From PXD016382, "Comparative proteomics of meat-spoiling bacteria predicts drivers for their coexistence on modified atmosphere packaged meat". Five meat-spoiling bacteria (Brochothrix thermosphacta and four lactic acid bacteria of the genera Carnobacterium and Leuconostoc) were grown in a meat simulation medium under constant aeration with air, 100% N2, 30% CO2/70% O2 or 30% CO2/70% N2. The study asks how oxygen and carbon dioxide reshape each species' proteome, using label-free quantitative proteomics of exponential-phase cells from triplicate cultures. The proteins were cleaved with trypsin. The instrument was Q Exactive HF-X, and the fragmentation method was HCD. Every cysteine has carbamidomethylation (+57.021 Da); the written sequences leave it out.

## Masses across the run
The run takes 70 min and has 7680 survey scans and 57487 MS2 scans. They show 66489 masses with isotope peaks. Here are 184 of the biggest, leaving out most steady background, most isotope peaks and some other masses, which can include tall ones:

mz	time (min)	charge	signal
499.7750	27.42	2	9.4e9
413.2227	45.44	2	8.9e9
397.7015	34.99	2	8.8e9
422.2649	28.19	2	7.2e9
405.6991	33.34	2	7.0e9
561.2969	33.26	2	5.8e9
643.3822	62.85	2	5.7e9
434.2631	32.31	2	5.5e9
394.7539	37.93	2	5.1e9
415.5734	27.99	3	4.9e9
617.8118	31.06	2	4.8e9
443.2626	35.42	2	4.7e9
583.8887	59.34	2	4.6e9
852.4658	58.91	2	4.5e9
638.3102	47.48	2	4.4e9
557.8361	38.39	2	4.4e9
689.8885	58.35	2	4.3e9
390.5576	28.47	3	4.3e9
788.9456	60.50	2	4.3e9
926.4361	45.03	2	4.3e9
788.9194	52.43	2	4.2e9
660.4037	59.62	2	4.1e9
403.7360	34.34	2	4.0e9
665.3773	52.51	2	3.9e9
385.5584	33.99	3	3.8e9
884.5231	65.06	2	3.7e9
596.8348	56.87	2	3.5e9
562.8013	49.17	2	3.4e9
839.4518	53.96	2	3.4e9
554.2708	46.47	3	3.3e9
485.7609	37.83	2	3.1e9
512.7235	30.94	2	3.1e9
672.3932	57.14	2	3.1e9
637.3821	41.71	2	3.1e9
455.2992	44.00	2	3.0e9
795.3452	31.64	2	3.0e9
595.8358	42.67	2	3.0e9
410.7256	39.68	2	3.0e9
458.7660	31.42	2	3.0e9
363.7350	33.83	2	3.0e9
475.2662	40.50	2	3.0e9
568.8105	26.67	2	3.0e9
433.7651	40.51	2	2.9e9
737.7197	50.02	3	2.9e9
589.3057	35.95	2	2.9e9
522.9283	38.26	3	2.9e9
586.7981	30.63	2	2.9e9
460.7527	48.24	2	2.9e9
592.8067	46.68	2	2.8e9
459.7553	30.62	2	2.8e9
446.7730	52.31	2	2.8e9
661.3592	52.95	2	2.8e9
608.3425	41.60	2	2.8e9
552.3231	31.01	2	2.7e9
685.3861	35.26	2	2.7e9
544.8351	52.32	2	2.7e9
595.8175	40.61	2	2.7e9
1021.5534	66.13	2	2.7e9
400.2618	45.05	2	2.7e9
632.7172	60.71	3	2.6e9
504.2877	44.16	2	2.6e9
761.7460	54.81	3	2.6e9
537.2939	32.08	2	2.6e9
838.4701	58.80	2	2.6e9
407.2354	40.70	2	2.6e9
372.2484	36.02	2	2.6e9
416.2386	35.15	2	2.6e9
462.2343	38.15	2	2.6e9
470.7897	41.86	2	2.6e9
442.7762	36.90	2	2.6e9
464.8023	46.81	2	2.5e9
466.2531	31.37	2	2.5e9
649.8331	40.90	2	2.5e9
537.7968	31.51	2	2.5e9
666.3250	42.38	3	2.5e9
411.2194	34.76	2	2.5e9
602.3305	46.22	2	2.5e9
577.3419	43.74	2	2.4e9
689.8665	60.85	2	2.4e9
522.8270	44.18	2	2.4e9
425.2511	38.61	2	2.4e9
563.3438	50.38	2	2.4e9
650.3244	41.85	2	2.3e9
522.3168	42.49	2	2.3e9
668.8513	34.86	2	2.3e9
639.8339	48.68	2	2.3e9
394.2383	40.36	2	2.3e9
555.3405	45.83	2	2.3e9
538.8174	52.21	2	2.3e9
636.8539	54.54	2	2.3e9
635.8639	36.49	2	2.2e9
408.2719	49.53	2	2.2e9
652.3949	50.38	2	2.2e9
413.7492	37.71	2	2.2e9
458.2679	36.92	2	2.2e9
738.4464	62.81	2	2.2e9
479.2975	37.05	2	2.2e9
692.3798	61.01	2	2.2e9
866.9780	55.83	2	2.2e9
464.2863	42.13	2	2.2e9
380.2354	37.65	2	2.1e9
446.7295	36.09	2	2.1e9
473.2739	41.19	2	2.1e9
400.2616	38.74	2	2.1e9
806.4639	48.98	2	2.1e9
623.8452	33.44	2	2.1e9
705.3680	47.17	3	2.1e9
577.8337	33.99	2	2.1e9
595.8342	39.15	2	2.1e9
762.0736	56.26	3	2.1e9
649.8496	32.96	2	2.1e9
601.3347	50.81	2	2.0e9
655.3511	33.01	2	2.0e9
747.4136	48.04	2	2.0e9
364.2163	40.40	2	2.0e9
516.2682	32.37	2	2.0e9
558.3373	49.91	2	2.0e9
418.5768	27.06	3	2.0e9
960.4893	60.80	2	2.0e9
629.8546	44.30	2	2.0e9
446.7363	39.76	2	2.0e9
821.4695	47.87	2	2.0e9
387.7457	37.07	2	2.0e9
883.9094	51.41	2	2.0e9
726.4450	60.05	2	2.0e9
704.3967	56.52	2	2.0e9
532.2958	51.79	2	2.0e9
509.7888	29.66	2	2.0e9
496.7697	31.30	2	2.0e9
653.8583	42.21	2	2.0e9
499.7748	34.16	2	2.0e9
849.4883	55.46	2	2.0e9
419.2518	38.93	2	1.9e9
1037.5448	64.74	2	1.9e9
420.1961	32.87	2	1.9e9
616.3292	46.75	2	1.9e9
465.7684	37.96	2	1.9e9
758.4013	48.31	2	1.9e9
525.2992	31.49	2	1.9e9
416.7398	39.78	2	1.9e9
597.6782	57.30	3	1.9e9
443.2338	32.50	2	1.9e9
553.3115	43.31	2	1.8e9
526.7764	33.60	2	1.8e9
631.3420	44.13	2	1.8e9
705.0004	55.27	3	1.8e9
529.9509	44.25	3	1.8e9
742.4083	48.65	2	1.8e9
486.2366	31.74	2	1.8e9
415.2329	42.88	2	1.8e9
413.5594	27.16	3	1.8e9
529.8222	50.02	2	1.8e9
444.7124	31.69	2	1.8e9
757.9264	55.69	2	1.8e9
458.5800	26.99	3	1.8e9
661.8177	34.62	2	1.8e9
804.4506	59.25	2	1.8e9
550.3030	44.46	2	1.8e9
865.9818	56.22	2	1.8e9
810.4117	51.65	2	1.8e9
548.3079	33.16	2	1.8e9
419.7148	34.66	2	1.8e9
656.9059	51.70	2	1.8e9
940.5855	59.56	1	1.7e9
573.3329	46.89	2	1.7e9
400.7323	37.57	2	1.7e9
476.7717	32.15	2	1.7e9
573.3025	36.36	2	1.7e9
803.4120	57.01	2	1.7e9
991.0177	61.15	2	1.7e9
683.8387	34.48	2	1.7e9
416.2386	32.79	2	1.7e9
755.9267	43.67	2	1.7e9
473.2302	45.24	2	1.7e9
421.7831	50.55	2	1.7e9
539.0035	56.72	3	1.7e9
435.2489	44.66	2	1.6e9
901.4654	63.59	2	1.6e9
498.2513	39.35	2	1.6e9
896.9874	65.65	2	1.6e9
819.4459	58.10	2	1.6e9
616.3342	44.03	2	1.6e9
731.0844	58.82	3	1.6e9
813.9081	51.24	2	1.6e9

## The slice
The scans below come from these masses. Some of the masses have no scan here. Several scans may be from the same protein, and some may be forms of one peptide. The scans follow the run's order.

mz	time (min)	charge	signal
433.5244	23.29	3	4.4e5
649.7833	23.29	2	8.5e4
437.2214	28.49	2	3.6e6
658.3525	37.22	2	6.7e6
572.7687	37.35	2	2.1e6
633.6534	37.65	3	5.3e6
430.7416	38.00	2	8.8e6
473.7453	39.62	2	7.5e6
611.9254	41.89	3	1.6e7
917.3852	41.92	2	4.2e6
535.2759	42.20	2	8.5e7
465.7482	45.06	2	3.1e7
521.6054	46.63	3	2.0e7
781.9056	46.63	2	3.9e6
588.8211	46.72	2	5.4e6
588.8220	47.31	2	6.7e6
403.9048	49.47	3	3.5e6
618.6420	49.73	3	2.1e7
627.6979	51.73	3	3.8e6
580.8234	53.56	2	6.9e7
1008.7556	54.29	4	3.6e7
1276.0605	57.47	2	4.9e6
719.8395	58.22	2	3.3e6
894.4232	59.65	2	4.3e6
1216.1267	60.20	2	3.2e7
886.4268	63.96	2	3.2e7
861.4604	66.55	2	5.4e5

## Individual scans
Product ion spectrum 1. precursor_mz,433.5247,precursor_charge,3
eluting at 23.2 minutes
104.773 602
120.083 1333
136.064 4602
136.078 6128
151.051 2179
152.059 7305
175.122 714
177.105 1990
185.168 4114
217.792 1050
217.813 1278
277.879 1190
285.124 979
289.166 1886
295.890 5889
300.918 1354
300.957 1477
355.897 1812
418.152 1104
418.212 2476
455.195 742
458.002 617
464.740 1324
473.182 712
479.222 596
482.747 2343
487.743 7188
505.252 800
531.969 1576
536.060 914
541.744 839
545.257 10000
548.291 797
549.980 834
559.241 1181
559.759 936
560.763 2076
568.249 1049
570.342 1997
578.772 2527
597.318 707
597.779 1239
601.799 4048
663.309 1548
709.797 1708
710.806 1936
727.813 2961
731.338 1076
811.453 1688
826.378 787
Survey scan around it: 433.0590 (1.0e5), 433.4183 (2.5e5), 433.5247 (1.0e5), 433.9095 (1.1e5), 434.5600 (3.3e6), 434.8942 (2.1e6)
Peaks accounted for: {"imm(Y)": 136.078, "y1": 175.122, "y2": 289.166, "y3": 418.212, "b4": 473.182, "y4": 505.252, "y10-H2O++": 559.241, "y10++": 568.249, "y6": 663.309, "y7": 826.378}
Putative peptide: YGDHYGTSENR, fairly high, 90%
Source protein: Lipoteichoic acid synthase (ltaSB, A0A1D2LX46)

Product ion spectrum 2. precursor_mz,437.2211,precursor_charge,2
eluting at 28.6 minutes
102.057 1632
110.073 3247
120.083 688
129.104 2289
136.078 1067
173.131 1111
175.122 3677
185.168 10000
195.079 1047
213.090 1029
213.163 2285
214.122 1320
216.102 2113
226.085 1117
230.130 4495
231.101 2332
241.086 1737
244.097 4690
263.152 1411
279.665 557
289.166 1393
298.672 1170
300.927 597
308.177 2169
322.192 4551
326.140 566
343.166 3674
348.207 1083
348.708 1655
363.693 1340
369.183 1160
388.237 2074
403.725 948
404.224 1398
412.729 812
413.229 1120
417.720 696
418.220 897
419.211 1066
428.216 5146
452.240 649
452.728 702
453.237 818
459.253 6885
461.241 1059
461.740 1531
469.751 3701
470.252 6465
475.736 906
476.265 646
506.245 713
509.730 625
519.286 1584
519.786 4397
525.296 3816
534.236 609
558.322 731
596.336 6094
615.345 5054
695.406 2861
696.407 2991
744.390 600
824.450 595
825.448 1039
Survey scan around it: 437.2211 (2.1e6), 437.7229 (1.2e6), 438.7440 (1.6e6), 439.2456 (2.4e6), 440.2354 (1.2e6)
Peaks accounted for: {"a1": 102.057, "imm(H)": 110.073, "imm(F)": 120.083, "y1": 175.122, "a2": 231.101, "b2-H2O": 241.086, "y4++": 279.665, "y5++": 308.177, "y2": 322.192, "y6-H2O++": 363.693, "prec-H2O++": 428.216, "y3": 459.253, "b5-H2O": 534.236, "y4": 558.322, "y5": 615.345, "y6": 744.390}
Putative peptide: EEGVHFR, high, 99%
Source protein: Queuine tRNA-ribosyltransferase (tgt, A0A1D2LQ71)

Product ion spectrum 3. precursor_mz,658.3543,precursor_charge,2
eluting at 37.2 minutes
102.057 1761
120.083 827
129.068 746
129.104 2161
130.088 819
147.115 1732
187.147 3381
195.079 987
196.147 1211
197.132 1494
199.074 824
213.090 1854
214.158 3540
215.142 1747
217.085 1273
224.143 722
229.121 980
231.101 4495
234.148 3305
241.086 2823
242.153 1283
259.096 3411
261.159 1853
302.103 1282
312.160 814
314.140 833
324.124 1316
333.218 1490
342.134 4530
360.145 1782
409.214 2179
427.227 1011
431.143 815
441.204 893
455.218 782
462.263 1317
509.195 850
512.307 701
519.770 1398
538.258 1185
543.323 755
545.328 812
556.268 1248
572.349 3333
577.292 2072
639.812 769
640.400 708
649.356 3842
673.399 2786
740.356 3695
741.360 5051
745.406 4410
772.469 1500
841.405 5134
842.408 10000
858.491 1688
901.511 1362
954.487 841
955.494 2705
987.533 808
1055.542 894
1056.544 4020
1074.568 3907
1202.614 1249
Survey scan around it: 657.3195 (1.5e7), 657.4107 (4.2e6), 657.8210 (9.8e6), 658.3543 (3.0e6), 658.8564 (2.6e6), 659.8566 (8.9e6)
Peaks accounted for: {"imm(E)": 102.057, "y1-H2O": 129.104, "y1-NH3": 130.088, "y1": 147.115, "b2": 229.121, "y2": 261.159, "y5": 572.349, "y6": 673.399, "y7": 772.469, "b8": 841.405, "y8": 901.511, "b10": 1055.542, "y11": 1202.614}
Putative peptide: LN(deam)GEEVTPTINK, high, 99%
Source protein: Lipoteichoic acid synthase (ltaSB, A0A1D2LX46)

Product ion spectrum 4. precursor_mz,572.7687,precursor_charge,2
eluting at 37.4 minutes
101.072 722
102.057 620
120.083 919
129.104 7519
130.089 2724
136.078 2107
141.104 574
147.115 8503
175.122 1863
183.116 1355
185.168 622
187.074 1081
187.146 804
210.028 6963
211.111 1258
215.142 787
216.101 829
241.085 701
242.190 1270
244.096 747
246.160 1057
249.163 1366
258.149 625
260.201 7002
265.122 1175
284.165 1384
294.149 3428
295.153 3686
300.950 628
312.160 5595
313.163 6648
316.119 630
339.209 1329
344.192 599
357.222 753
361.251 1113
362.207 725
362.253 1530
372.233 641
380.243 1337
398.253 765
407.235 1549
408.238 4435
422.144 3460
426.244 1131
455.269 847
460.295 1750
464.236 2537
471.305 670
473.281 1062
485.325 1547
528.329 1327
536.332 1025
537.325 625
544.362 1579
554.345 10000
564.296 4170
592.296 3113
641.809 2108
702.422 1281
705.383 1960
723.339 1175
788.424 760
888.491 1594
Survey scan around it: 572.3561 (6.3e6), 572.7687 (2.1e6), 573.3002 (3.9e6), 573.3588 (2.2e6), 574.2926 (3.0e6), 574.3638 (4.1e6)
Peaks accounted for: {"imm(Q)": 101.072, "a1": 102.057, "imm(Y)": 136.078, "y1": 175.122, "y2": 246.160, "a2": 265.122, "y6-H2O++": 344.192, "b3-H2O": 422.144, "y4": 464.236, "y5": 592.296, "y6": 705.383, "y7-CH4SO": 788.424}
Putative peptide: EYM(ox)IQSMAR, fairly high, 90%
Source protein: Queuine tRNA-ribosyltransferase (tgt, A0A1D2LQ71)

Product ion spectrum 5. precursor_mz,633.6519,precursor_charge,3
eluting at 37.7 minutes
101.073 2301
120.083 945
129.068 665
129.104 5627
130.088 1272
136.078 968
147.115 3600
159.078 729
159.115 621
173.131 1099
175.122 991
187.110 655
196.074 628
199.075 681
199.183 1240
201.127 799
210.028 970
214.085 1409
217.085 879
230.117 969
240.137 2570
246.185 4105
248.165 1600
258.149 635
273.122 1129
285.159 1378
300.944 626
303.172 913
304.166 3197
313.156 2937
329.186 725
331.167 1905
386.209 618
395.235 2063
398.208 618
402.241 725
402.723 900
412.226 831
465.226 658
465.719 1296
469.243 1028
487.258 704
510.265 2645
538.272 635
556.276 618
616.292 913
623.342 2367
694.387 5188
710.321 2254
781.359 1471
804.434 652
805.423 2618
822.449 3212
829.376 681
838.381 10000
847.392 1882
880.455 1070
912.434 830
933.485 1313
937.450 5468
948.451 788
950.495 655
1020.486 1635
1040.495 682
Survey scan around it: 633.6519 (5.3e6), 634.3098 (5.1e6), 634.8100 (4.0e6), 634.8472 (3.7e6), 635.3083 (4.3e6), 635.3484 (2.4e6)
Peaks accounted for: {"imm(Q)": 101.073, "imm(F)": 120.083, "y1-H2O": 129.104, "y1-NH3": 130.088, "y1": 147.115, "internal ASA": 230.117, "b2-H2O": 240.137, "y2": 248.165, "b2": 258.149, "y5-H2O++": 303.172, "b3": 329.186, "y3": 395.235, "b4-H2O": 398.208, "y7-H2O++": 402.723, "b10-H2O++": 465.719, "b5-H2O": 469.243, "b5": 487.258, "y4": 510.265, "b6-H2O": 556.276, "y6": 694.387, "y7-H2O": 804.434, "y7-NH3": 805.423, "y7": 822.449, "b9-H2O": 829.376, "b9": 847.392, "y8-NH3": 933.485}
Putative peptide: EKASASGTDTQQALDFTK at M+1, high, 99%
Source protein: Lipoteichoic acid synthase (ltaSB, A0A1D2LX46)

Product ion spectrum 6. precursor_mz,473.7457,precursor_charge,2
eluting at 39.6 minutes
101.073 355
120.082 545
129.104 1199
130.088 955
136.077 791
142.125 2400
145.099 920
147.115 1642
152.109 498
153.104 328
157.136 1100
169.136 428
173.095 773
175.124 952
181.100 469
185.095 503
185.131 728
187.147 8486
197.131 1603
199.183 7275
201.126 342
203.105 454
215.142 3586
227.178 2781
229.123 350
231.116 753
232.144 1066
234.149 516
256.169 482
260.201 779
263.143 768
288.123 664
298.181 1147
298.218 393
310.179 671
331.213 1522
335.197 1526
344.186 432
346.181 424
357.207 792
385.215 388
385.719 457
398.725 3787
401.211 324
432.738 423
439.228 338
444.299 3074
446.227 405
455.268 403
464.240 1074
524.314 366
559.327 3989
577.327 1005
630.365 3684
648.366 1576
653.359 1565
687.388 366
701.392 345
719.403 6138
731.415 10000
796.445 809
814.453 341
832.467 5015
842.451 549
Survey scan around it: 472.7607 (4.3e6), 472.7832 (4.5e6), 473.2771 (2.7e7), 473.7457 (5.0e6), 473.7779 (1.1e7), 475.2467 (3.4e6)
Peaks accounted for: {"a1": 101.073, "imm(F)": 120.082, "y1-NH3": 130.088, "imm(Y)": 136.077, "y1": 147.115, "y2": 260.201, "y4": 524.314}
Putative peptide: QFM(ox)TYLK, fairly high, 90%
Source protein: Lipoteichoic acid synthase (ltaSB, A0A1D2LX46)

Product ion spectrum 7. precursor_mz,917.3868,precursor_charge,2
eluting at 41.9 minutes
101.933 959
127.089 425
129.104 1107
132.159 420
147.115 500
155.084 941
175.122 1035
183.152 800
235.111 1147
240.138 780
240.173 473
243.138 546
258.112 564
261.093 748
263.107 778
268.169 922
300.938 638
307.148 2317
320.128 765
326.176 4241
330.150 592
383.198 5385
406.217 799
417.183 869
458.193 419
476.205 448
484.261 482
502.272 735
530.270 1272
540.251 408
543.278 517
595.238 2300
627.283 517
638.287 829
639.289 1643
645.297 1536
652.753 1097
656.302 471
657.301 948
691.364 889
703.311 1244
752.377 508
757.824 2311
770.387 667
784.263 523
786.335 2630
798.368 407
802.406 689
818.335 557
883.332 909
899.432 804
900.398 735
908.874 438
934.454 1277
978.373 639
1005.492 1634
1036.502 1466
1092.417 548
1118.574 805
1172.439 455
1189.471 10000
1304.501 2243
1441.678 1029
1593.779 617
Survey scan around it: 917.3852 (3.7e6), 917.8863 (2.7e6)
Peaks accounted for: {"internal GP-CO": 127.089, "y1-H2O": 129.104, "y1": 147.115, "internal GP": 155.084, "a2": 235.111, "b2": 263.107, "internal GPL": 268.169, "y2": 307.148, "b3": 320.128, "internal PLD": 326.176, "internal GPLD": 383.198, "y3": 406.217, "b4": 417.183, "a5": 502.272, "b5": 530.270, "y4": 543.278, "y9++": 595.238, "b6-H2O": 627.283, "b6": 645.297, "y10++": 652.753, "y5": 703.311, "y12++": 757.824, "internal PNCDCH": 784.263, "y13++": 786.335, "y6": 818.335, "prec-NH3++": 908.874, "y7": 978.373, "y8": 1092.417, "y9-NH3": 1172.439, "y9": 1189.471, "y10": 1304.501}
Putative peptide: DFGPLDPNCDCHVCK, high, 99%
Source protein: Queuine tRNA-ribosyltransferase (tgt, A0A1D2LQ71)

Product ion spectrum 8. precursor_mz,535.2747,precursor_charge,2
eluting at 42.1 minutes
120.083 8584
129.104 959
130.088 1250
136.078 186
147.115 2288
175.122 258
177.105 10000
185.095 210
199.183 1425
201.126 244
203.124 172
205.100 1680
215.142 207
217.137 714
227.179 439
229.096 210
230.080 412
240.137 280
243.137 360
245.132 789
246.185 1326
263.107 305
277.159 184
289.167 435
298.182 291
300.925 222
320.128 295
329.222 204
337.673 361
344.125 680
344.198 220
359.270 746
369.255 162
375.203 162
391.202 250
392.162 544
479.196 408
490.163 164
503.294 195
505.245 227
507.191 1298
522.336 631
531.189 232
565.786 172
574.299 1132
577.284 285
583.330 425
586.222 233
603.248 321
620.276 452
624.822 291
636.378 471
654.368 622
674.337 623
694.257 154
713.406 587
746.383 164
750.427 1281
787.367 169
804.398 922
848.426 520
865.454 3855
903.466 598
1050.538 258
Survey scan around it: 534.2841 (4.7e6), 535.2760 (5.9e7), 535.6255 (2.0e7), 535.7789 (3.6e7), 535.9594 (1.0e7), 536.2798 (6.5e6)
Peaks accounted for: {"imm(F)": 120.083, "y1-H2O": 129.104, "y1-NH3": 130.088, "imm(Y)": 136.078, "y1": 147.115, "a2": 177.105, "b2": 205.100, "internal NN": 229.096, "internal DN": 230.080, "y2": 246.185, "internal FD": 263.107, "internal YL": 277.159, "b3": 320.128, "internal DNN": 344.125, "y3": 359.270, "internal NYL": 391.202, "internal NNY": 392.162, "internal NNYL": 505.245, "internal DNNY": 507.191, "y4": 522.336, "b5-NH3": 531.189, "y5": 636.378, "b6-NH3": 694.257, "y6": 750.427, "y7-NH3": 848.426, "y7": 865.454}
Putative peptide: GFDNNYLVK, fairly high, 90%
Source protein: Lipoteichoic acid synthase (ltaSB, A0A1D2LX46)

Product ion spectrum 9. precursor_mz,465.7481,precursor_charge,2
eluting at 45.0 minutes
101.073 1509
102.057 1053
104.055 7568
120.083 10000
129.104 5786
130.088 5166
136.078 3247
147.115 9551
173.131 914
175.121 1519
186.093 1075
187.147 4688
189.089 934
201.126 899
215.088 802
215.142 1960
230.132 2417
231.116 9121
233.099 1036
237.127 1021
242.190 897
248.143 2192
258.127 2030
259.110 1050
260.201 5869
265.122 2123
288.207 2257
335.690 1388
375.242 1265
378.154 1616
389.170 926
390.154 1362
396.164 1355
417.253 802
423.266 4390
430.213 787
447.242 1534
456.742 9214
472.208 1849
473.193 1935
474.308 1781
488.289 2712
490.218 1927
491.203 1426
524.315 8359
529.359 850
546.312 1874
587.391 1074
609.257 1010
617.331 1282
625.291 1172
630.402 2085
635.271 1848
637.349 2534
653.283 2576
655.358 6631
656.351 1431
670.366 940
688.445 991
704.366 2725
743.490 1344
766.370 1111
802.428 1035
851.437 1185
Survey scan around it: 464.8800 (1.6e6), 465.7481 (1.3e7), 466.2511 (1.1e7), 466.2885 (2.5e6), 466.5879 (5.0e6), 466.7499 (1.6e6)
Relative to scan 6, this peptide measures about 16.00 Da lighter. Shared peaks include that scan's y1, y2 and y4.
Peaks accounted for: {"a1": 101.073, "imm(M)": 104.055, "imm(F)": 120.083, "y1-H2O": 129.104, "y1-NH3": 130.088, "imm(Y)": 136.078, "y1": 147.115, "internal MT-H2O": 215.088, "internal MT": 233.099, "internal TY-CO": 237.127, "y2-H2O": 242.190, "a2": 248.143, "b2-H2O": 258.127, "b2-NH3": 259.110, "y2": 260.201, "internal TY": 265.122, "internal MTY-H2O": 378.154, "b3-H2O": 389.170, "b3-NH3": 390.154, "internal MTY": 396.164, "y3": 423.266, "prec-H2O++": 456.742, "b4-H2O": 490.218, "b4-NH3": 491.203, "y4": 524.315, "y5-H2O": 637.349, "b5-H2O": 653.283, "y5": 655.358, "b6-H2O": 766.370, "y6": 802.428}
Putative peptide: QFMTYLK, high, 99%
Source protein: Lipoteichoic acid synthase (ltaSB, A0A1D2LX46)
Another precursor seems to contribute: KGNFVFSEAELR, 3+, precursor 466.25. Ions: y1 175.121, y2 288.207, y3 417.253, b4 447.242, y4 488.289, b5 546.312, y5 617.331, y6 704.366, y7 851.437

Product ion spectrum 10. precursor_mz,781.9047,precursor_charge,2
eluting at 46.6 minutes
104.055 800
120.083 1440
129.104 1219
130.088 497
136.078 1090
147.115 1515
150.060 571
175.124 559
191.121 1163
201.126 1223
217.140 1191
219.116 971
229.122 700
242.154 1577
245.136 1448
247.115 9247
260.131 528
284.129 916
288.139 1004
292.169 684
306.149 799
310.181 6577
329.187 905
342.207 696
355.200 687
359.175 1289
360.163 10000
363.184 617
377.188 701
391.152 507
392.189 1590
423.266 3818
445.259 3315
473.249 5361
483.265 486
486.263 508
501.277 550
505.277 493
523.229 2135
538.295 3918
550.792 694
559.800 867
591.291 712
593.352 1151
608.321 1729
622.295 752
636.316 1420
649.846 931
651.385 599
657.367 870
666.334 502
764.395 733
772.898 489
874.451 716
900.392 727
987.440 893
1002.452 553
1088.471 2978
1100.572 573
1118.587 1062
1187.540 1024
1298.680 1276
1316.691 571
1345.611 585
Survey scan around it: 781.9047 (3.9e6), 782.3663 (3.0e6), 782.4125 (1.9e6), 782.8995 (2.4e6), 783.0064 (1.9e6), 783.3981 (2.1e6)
Peaks accounted for: {"imm(M)": 104.055, "imm(F)": 120.083, "y1": 150.060, "b3": 242.154, "y2": 247.115, "b10++": 486.263, "b11-H2O++": 550.792, "b11++": 559.800, "b6": 593.352, "b12++": 608.321, "b13-H2O++": 649.846, "prec-H2O++": 772.898, "b11-H2O": 1100.572, "b11": 1118.587, "b13-H2O": 1298.680, "b13": 1316.691}
Putative peptide: AGIIHTPHGSFPTPM, high, 99%
Source protein: Queuine tRNA-ribosyltransferase (tgt, A0A1D2LQ71)

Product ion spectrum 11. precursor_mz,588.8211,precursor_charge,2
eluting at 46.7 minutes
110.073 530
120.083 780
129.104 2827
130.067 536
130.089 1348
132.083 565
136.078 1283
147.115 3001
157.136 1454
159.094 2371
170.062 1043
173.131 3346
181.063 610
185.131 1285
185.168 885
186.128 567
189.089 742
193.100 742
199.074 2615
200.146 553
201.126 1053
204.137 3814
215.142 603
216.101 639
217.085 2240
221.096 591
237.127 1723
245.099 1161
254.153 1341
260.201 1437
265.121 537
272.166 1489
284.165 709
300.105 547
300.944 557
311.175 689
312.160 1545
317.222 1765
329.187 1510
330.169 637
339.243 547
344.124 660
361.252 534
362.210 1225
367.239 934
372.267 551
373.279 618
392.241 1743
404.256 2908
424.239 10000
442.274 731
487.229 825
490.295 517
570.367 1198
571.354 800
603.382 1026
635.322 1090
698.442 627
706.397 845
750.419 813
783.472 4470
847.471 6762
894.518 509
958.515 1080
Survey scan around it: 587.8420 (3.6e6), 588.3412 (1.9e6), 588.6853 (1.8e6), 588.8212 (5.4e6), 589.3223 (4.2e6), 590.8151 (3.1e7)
Peaks accounted for: {"y1-H2O": 129.104, "y1-NH3": 130.089, "y1": 147.115, "a2": 189.089, "b2-H2O": 199.074, "b2": 217.085, "y2": 260.201, "b3-H2O": 312.160, "b3": 330.169, "y3": 361.252, "y7-CH4SO++": 392.241, "y7++": 424.239, "internal PM(ox)LE": 487.229, "y4": 490.295, "y5": 603.382, "y6": 750.419, "y7-CH4SO": 783.472, "y7": 847.471}
Putative peptide: ESIPM(ox)LETLK, high, 99%
Source protein: Lipoteichoic acid synthase (ltaSB, A0A1D2LX46)

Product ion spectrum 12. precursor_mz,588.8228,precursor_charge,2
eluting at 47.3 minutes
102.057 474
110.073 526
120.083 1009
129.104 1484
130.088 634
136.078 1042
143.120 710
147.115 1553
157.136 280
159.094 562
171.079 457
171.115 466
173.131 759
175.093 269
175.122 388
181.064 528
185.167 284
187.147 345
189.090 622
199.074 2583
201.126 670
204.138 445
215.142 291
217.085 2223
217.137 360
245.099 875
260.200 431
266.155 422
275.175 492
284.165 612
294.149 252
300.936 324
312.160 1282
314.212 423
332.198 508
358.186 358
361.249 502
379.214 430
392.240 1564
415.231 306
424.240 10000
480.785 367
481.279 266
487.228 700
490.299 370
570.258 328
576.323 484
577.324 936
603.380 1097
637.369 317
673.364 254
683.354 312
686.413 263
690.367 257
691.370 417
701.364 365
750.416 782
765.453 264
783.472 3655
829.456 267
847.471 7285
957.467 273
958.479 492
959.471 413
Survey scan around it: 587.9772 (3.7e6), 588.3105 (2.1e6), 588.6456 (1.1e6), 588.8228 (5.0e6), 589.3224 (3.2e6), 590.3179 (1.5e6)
Same precursor as scan 11. Shared peaks include scan 11's y1, y2, y3, y4, y5, y6, y7 and y7++.
Peaks accounted for: {"a1": 102.057, "y1-H2O": 129.104, "y1-NH3": 130.088, "y1": 147.115, "internal SI-CO": 173.131, "internal TL-CO": 187.147, "a2": 189.090, "b2-H2O": 199.074, "internal SI": 201.126, "internal TL": 215.142, "b2": 217.085, "internal PM(ox)": 245.099, "y2": 260.200, "b3-H2O": 312.160, "internal IPM(ox)": 358.186, "y3": 361.249, "y7-CH4SO++": 392.240, "y7-H2O++": 415.231, "y7++": 424.240, "y8++": 480.785, "internal PM(ox)LE": 487.228, "y4": 490.299, "y5": 603.380, "y6-CH4SO": 686.413, "internal PM(ox)LETL": 701.364, "y6": 750.416, "y7-CH4SO": 783.472, "y7-H2O": 829.456, "y7": 847.471}
Putative peptide: ESIPM(ox)LETLK, high, 99%
Source protein: Lipoteichoic acid synthase (ltaSB, A0A1D2LX46)

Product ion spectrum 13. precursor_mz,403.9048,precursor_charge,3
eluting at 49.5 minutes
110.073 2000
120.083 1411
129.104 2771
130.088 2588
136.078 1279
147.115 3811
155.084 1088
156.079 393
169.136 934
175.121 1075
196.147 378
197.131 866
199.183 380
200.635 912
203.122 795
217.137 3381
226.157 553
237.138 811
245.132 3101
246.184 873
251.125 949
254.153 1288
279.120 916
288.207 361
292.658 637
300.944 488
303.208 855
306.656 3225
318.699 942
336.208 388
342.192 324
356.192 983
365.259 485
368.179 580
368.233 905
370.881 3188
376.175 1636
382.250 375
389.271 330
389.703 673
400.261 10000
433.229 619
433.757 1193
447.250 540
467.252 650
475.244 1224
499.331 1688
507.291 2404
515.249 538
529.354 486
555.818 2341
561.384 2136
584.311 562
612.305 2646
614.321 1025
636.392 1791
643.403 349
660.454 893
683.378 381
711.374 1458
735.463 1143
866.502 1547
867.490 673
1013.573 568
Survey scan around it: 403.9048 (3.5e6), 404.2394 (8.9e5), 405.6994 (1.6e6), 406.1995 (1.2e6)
Peaks accounted for: {"imm(H)": 110.073, "imm(F)": 120.083, "y1-H2O": 129.104, "y1-NH3": 130.088, "y1": 147.115, "internal PG": 155.084, "a2": 169.136, "b2": 197.131, "y4++": 200.635, "internal PF-CO": 217.137, "internal VH": 237.138, "internal PF": 245.132, "y2": 246.184, "internal FM-CO": 251.125, "internal VPG": 254.153, "internal FM": 279.120, "y3": 303.208, "y6++": 318.699, "internal VHV": 336.208, "b6++": 356.192, "internal MVH": 368.179, "y7++": 368.233, "y10+++": 370.881, "internal PFM": 376.175, "y4-H2O": 382.250, "y4": 400.261, "y8++": 433.757, "a4": 447.250, "internal MVHV": 467.252, "b4": 475.244, "y5": 499.331, "y9++": 507.291, "internal FMVH": 515.249, "y10++": 555.818, "internal PFMVH": 612.305, "y6": 636.392, "a6": 683.378, "b6": 711.374, "y7": 735.463, "y8": 866.502, "y9": 1013.573}
Putative peptide: VPFMVHVPGVK, high, 99%
Source protein: Lipoteichoic acid synthase (ltaSB, A0A1D2LX46)

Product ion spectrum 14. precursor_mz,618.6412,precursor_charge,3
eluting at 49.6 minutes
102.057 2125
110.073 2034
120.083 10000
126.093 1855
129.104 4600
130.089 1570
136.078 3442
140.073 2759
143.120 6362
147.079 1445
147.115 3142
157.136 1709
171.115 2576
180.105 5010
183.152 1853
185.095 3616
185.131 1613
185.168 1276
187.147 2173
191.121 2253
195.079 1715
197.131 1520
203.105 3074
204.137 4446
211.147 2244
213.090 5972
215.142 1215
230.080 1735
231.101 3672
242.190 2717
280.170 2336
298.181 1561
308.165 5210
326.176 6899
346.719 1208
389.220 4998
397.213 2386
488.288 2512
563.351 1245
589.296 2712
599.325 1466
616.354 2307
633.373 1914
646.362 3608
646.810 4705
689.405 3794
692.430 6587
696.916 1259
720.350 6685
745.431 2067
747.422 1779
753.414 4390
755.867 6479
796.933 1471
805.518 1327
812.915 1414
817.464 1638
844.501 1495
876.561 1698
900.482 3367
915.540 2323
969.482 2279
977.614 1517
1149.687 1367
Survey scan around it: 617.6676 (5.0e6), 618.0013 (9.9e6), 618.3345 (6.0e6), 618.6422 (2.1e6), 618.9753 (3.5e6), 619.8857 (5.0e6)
Peaks accounted for: {"a1": 102.057, "imm(H)": 110.073, "imm(F)": 120.083, "y1-H2O": 129.104, "y1-NH3": 130.089, "imm(Y)": 136.078, "y1": 147.115, "internal IA-CO": 157.136, "internal IA": 185.131, "internal TI-CO": 187.147, "internal TI-H2O": 197.131, "a2": 203.105, "y2": 204.137, "b2-H2O": 213.090, "internal TI": 215.142, "internal DN": 230.080, "b2": 231.101, "b3-H2O": 326.176, "y4": 389.220, "b4-H2O": 397.213, "y5": 488.288, "y10++": 589.296, "y6-NH3": 599.325, "y6": 616.354, "y11++": 646.810, "y12++": 720.350, "y7": 753.414, "y13++": 755.867, "y8": 900.482}
Putative peptide: ETIAFDNYFHQVGQGK, high, 99%
Source protein: Lipoteichoic acid synthase (ltaSB, A0A1D2LX46)

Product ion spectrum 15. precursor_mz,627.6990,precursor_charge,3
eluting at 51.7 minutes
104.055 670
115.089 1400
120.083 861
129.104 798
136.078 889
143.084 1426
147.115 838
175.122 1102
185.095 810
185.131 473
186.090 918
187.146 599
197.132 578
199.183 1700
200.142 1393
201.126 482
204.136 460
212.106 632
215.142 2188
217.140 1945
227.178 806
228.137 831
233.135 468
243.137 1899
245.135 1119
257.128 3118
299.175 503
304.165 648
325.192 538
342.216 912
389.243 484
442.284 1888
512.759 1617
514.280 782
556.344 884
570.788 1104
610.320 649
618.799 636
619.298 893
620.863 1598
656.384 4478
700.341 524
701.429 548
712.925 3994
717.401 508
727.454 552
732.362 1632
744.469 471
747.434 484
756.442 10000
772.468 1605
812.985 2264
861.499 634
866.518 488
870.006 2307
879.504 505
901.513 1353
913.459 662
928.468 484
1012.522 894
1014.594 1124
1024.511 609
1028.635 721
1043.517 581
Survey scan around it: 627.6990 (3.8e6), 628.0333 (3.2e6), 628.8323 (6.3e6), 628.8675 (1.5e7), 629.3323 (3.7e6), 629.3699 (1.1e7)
Peaks accounted for: {"a2": 115.089, "b2": 143.084, "y1": 175.122, "internal LA": 185.131, "internal AN": 186.090, "internal LT-CO": 187.146, "internal LT-H2O": 197.132, "internal LL-CO": 199.183, "internal NL-CO": 200.142, "internal LS": 201.126, "internal LT": 215.142, "internal LL": 227.178, "internal NL": 228.137, "internal EI": 243.137, "b3": 257.128, "internal ANL": 299.175, "y7++": 442.284, "y9++": 556.344, "y10++": 620.863, "y11++": 656.384, "y12++": 712.925, "y6": 727.454, "y13-H2O++": 747.434, "y13++": 756.442, "y14++": 812.985, "y15-NH3++": 861.499, "y15++": 870.006}
Putative peptide: AANLSLAEIDRPQLLTR, high, 99%
Source protein: Lipoteichoic acid synthase (ltaSB, A0A1D2LX46)

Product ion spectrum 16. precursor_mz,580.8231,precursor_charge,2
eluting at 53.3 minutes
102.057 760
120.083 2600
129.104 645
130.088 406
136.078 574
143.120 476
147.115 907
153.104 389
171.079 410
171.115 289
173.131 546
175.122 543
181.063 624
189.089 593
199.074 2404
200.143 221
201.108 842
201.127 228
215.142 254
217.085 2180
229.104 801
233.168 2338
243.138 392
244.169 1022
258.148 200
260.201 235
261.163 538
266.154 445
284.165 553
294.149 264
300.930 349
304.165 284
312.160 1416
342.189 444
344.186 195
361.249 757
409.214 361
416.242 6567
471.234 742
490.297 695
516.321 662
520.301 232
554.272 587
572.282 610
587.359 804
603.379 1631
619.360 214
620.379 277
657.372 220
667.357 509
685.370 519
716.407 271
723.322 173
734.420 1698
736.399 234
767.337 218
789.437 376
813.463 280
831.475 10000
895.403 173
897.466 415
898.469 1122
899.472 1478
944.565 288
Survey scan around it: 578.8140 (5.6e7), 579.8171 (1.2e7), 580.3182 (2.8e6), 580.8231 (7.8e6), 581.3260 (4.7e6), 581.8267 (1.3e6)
Relative to scan 11, this peptide measures about 16.00 Da lighter. The peaks in common include that scan's b2, y1, y2, y3, y4 and y5. Moved by the same mass, divided by the ion's charge: scan 11's y6 to 734.420, y7 to 831.475, y7++ to 416.242.
Peaks accounted for: {"a1": 102.057, "y1-H2O": 129.104, "y1-NH3": 130.088, "y1": 147.115, "internal SI-CO": 173.131, "a2": 189.089, "b2-H2O": 199.074, "internal PM-CO": 201.108, "internal SI": 201.127, "internal TL": 215.142, "b2": 217.085, "internal PM": 229.104, "internal LE": 243.138, "y2": 260.201, "b3-H2O": 312.160, "internal IPM": 342.189, "internal LET": 344.186, "y3": 361.249, "b4-H2O": 409.214, "y7++": 416.242, "internal PMLE": 471.234, "y4": 490.297, "internal PMLET": 572.282, "y5": 603.379, "internal PMLETL": 685.370, "y6-H2O": 716.407, "y6": 734.420, "y7-H2O": 813.463, "y7": 831.475, "y8": 944.565}
Putative peptide: ESIPMLETLK, high, 99%
Source protein: Lipoteichoic acid synthase (ltaSB, A0A1D2LX46)

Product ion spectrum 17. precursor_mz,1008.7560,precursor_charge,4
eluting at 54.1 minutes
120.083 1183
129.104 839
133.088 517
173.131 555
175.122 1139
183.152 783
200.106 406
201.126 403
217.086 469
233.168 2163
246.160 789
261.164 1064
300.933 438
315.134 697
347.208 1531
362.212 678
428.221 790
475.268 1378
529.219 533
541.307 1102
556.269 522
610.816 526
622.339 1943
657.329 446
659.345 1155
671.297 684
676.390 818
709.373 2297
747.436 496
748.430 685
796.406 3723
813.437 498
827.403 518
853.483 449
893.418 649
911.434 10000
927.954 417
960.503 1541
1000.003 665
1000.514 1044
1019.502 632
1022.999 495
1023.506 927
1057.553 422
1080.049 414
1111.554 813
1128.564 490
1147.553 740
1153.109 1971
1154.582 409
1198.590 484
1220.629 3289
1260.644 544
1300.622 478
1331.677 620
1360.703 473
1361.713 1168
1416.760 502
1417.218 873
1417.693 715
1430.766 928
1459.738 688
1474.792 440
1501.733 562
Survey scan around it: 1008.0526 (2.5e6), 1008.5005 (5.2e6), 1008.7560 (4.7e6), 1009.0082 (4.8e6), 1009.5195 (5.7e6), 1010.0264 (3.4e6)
Peaks accounted for: {"imm(F)": 120.083, "internal LS-CO": 173.131, "y1": 175.122, "internal LS": 201.126, "internal SE": 217.086, "a2": 233.168, "y2": 246.160, "b2": 261.164, "y3": 347.208, "b3": 362.212, "y4": 475.268, "internal PISEE": 556.269, "b10++": 610.816, "y5": 622.339, "b11++": 659.345, "internal PISEED": 671.297, "y6": 709.373, "y7": 796.406, "b7": 813.437, "y8-H2O": 893.418, "y8": 911.434, "y18++": 927.954, "b8": 960.503, "b18-H2O++": 1022.999, "b18-H2O++ iso1": 1023.506, "b9": 1057.553, "y10": 1111.554, "y11": 1198.590, "b10": 1220.629, "y25++": 1300.622, "b12": 1430.766, "b28-H2O++": 1501.733}
Putative peptide: FITLSNHFPYPISEEDATIKPATSGDSTVDSSFQTAR at M+2, high, 99%
Source protein: Lipoteichoic acid synthase (ltaSB, A0A1D2LX46)

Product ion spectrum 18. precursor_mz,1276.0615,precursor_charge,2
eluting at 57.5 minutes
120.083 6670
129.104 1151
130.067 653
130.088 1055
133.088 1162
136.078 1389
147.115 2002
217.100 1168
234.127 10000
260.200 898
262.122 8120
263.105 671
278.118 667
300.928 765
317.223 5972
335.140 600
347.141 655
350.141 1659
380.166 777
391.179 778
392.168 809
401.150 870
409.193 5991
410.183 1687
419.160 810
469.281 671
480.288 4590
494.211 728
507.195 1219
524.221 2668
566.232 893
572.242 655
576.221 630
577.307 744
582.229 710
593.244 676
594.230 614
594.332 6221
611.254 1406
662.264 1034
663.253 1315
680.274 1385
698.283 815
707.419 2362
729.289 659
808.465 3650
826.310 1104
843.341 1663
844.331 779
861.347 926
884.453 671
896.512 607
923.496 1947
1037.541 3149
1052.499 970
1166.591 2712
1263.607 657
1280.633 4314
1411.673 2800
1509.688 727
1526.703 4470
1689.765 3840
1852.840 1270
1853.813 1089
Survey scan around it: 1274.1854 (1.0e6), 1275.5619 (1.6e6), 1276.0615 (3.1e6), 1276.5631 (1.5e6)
Peaks accounted for: {"imm(F)": 120.083, "y1-H2O": 129.104, "y1-NH3": 130.088, "imm(Y)": 136.078, "y1": 147.115, "a2": 234.127, "y2": 260.200, "b2": 262.122, "internal FD": 263.105, "internal NY": 278.118, "y3": 317.223, "internal NYG": 335.140, "internal FDS": 350.141, "b3-H2O": 391.179, "b3-NH3": 392.168, "b3": 409.193, "y4": 480.288, "b4-NH3": 507.195, "b4": 524.221, "y5-NH3": 577.307, "b5-H2O": 593.244, "b5-NH3": 594.230, "y5": 594.332, "b5": 611.254, "b6-H2O": 680.274, "b6": 698.283, "y6": 707.419, "y7": 808.465, "b7-H2O": 843.341, "b7-NH3": 844.331, "b7": 861.347, "y8": 923.496, "y9": 1037.541, "y10": 1166.591, "y11-NH3": 1263.607, "y11": 1280.633, "y12": 1411.673, "y13": 1526.703, "y14": 1689.765, "y15": 1852.840}
Putative peptide: NFFDSSYYDMNENDTLNYGLK at M+1, high, 99%
Source protein: Lipoteichoic acid synthase (ltaSB, A0A1D2LX46)

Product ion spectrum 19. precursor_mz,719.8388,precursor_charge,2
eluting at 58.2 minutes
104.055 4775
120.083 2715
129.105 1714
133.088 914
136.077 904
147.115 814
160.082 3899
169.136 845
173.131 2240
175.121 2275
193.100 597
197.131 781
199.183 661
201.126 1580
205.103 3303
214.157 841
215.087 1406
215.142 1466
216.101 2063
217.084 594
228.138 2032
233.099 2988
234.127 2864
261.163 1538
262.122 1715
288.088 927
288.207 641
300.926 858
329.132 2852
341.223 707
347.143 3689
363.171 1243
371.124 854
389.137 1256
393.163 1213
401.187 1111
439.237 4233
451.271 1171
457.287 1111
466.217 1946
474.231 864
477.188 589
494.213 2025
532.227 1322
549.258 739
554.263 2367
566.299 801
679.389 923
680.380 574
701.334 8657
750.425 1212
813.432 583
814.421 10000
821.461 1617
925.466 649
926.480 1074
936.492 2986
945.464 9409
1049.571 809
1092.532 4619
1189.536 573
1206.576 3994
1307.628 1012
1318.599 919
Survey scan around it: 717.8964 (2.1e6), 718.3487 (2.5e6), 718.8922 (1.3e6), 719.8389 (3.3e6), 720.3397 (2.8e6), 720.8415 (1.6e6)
Peaks accounted for: {"imm(M)": 104.055, "imm(F)": 120.083, "imm(Y)": 136.077, "y1": 175.121, "a2": 205.103, "b2-H2O": 215.087, "internal TN": 216.101, "internal DT": 217.084, "b2": 233.099, "internal NF-CO": 234.127, "internal LF": 261.163, "internal NF": 262.122, "b3-H2O": 329.132, "b3": 347.143, "internal TNF": 363.171, "internal NFM": 393.163, "y3": 439.237, "a4": 466.217, "b4-NH3": 477.188, "b4": 494.213, "y4": 554.263, "y5": 701.334, "y6": 814.421, "y7": 945.464, "y8": 1092.532, "y9": 1206.576, "y10": 1307.628}
Putative peptide: MTNFMLFDTYR, high, 99%
Source protein: Lipoteichoic acid synthase (ltaSB, A0A1D2LX46)

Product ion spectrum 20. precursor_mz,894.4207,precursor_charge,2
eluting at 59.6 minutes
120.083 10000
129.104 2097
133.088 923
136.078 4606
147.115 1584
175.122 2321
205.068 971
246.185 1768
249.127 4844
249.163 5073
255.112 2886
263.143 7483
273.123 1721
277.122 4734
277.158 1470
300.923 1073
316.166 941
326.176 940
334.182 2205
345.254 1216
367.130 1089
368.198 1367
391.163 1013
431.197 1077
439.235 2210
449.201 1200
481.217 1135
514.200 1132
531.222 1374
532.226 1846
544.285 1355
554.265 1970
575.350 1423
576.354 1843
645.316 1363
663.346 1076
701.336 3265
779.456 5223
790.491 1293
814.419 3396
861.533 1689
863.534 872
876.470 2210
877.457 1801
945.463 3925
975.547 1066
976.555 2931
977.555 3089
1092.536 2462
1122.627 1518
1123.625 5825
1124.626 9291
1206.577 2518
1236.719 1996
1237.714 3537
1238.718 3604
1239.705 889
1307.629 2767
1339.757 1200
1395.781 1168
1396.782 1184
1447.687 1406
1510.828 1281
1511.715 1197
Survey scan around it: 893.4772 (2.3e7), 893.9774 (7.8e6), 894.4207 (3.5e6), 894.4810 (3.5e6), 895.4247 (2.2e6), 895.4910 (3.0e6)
Relative to scan 19, the neutral mass is about 349.16 Da heavier. The peaks in common include scan 19's y3, y4, y5, y6, y7, y8, y9 and y10.
Peaks accounted for: {"imm(F)": 120.083, "imm(Y)": 136.078, "y1": 175.122, "a2": 249.163, "b2": 277.158, "b3-H2O": 316.166, "b3": 334.182, "y3": 439.235, "b4": 481.217, "y4": 554.265, "y10-H2O++": 645.316, "y5": 701.336, "y6": 814.419, "y7": 945.463, "y8": 1092.536, "y9": 1206.577, "y10": 1307.629, "y12-CH4SO": 1447.687}
Putative peptide: YLGM(ox)TNFMLFDTYR, high, 99%
Source protein: Lipoteichoic acid synthase (ltaSB, A0A1D2LX46)

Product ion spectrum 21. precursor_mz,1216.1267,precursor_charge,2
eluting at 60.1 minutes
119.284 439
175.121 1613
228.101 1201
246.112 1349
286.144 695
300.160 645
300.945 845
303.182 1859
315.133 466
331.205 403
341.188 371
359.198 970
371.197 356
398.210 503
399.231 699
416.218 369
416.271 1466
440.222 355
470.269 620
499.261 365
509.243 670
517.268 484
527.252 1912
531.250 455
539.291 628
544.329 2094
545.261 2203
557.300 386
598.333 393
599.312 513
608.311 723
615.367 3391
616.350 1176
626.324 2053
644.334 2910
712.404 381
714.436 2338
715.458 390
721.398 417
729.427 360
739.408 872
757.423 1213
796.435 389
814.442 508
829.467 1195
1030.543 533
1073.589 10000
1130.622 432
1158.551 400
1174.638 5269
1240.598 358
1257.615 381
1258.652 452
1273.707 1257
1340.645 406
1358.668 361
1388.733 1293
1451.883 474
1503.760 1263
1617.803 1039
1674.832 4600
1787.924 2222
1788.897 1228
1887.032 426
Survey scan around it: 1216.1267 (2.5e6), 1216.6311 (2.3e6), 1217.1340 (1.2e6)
Peaks accounted for: {"y1": 175.121, "b3-H2O": 228.101, "b3": 246.112, "internal GEV": 286.144, "internal LGE": 300.160, "y2": 303.182, "b4-H2O": 341.188, "b4": 359.198, "internal ALGE": 371.197, "b5-H2O": 398.210, "internal LGEV": 399.231, "b5": 416.218, "y3": 416.271, "a6": 517.268, "b6-H2O": 527.252, "y4": 544.329, "b6": 545.261, "y5": 615.367, "b7-H2O": 626.324, "b7": 644.334, "y6": 714.436, "a8": 729.427, "b8-H2O": 739.408, "b8": 757.423, "b9-H2O": 796.435, "b9": 814.442, "y7": 829.467, "y9": 1073.589, "b12": 1158.551, "y10": 1174.638, "b13-NH3": 1240.598, "b13": 1257.615, "y11": 1273.707, "b14-H2O": 1340.645, "b14": 1358.668, "y12": 1388.733, "y13": 1503.760, "y14": 1617.803, "y15": 1674.832, "y16": 1787.924}
Putative peptide: SSALGEVLGNDDVTPFDVAQLQR, high, 99%
Source protein: Lipoteichoic acid synthase (ltaSB, A0A1D2LX46)

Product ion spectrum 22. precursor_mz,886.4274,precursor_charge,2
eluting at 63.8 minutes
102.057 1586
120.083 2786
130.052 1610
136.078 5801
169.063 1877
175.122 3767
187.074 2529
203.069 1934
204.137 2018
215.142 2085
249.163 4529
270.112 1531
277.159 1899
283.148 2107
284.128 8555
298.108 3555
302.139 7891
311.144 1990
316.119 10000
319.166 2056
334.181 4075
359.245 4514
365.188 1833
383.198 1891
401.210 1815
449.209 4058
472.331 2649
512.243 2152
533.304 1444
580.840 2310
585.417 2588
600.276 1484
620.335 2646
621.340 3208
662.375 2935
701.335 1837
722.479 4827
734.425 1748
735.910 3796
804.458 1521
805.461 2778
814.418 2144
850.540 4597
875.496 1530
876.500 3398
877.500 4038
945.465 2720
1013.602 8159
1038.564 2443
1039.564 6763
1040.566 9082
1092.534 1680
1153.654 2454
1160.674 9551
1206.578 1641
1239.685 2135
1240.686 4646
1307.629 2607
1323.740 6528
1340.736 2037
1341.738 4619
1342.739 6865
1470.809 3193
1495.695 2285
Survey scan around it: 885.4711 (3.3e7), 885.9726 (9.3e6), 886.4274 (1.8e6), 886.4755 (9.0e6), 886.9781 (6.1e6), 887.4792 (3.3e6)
Against scan 20, this peptide measures about 15.99 Da lighter. Shared peaks include scan 20's b3, y1, y5, y6, y7, y8, y9 and y10.
Peaks accounted for: {"imm(F)": 120.083, "imm(Y)": 136.078, "y1": 175.122, "a2": 249.163, "b2": 277.159, "b3": 334.181, "y5": 701.335, "y6": 814.418, "y7": 945.465, "y8": 1092.534, "y9": 1206.578, "y10": 1307.629, "y12": 1495.695}
Putative peptide: YLGMTNFMLFDTYR, high, 99%
Source protein: Lipoteichoic acid synthase (ltaSB, A0A1D2LX46)

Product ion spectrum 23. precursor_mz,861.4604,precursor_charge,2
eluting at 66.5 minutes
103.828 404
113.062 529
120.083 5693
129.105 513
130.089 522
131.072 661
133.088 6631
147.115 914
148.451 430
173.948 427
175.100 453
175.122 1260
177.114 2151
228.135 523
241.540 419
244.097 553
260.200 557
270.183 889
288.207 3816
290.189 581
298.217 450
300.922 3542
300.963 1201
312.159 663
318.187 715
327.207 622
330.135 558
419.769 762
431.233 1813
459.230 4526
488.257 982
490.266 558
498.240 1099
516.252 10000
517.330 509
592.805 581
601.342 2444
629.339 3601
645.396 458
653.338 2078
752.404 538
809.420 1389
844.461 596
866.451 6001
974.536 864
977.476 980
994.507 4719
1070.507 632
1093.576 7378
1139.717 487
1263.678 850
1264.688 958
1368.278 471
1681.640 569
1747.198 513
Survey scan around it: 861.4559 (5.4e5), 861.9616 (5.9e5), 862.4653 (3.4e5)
Peaks accounted for: {"imm(F)": 120.083, "y1": 175.122, "internal GIV": 270.183, "y2": 288.207, "b3": 312.159, "internal LFG": 318.187, "a4": 431.233, "b4": 459.230, "a5": 488.257, "y4": 490.266, "b5-H2O": 498.240, "b5": 516.252, "a6": 601.342, "b6": 629.339, "y5": 653.338, "y6": 752.404, "y7": 809.420, "y8": 866.451, "y9-NH3": 977.476, "y9": 994.507, "y10": 1093.576, "y12": 1263.678, "y12 iso1": 1264.688}
Putative peptide: (pyro)-QSLFGIVQGGVYSDLR, high, 99%
Source protein: Queuine tRNA-ribosyltransferase (tgt, A0A1D2LQ71)

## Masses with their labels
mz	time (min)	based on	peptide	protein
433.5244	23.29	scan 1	YGDHYGTSENR	ltaSB
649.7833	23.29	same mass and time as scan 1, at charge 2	YGDHYGTSENR	ltaSB
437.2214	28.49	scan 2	EEGVHFR	tgt
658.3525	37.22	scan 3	LN(deam)GEEVTPTINK	ltaSB
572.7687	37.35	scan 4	EYM(ox)IQSMAR	tgt
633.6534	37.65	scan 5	EKASASGTDTQQALDFTK at M+1	ltaSB
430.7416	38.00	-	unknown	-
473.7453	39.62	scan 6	QFM(ox)TYLK	ltaSB
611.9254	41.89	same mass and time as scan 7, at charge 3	DFGPLDPNCDCHVCK	tgt
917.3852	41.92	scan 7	DFGPLDPNCDCHVCK	tgt
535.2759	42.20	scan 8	GFDNNYLVK	ltaSB
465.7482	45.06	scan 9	QFMTYLK	ltaSB
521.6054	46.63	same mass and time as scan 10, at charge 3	AGIIHTPHGSFPTPM	tgt
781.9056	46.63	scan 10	AGIIHTPHGSFPTPM	tgt
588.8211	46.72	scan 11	ESIPM(ox)LETLK	ltaSB
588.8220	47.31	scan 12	ESIPM(ox)LETLK	ltaSB
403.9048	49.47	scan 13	VPFMVHVPGVK	ltaSB
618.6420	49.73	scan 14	ETIAFDNYFHQVGQGK	ltaSB
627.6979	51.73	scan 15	AANLSLAEIDRPQLLTR	ltaSB
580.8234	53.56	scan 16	ESIPMLETLK	ltaSB
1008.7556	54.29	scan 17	FITLSNHFPYPISEEDATIKPATSGDSTVDSSFQTAR at M+2	ltaSB
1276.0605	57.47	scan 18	NFFDSSYYDMNENDTLNYGLK at M+1	ltaSB
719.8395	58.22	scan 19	MTNFMLFDTYR	ltaSB
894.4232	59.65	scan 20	YLGM(ox)TNFMLFDTYR	ltaSB
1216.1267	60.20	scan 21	SSALGEVLGNDDVTPFDVAQLQR	ltaSB
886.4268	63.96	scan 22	YLGMTNFMLFDTYR	ltaSB
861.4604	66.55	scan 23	(pyro)-QSLFGIVQGGVYSDLR	tgt

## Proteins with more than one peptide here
- Scans 1, 3, 5, 6, 8, 9, 11, 12, 13, 14, 15, 16, 17, 18, 19, 20, 21 and 22: 14 peptides of Lipoteichoic acid synthase (ltaSB, A0A1D2LX46). These scans cover residues 171-210, 217-234, 270-281, 287-302, 369-389, 396-405, 412-448, 456-462 and 475-519 of its 657 residues.
- Scans 2, 4, 7, 10 and 23: 5 peptides of Queuine tRNA-ribosyltransferase (tgt, A0A1D2LQ71). These scans cover residues 20-34, 112-118, 159-167, 185-200 and 299-313 of its 380 residues.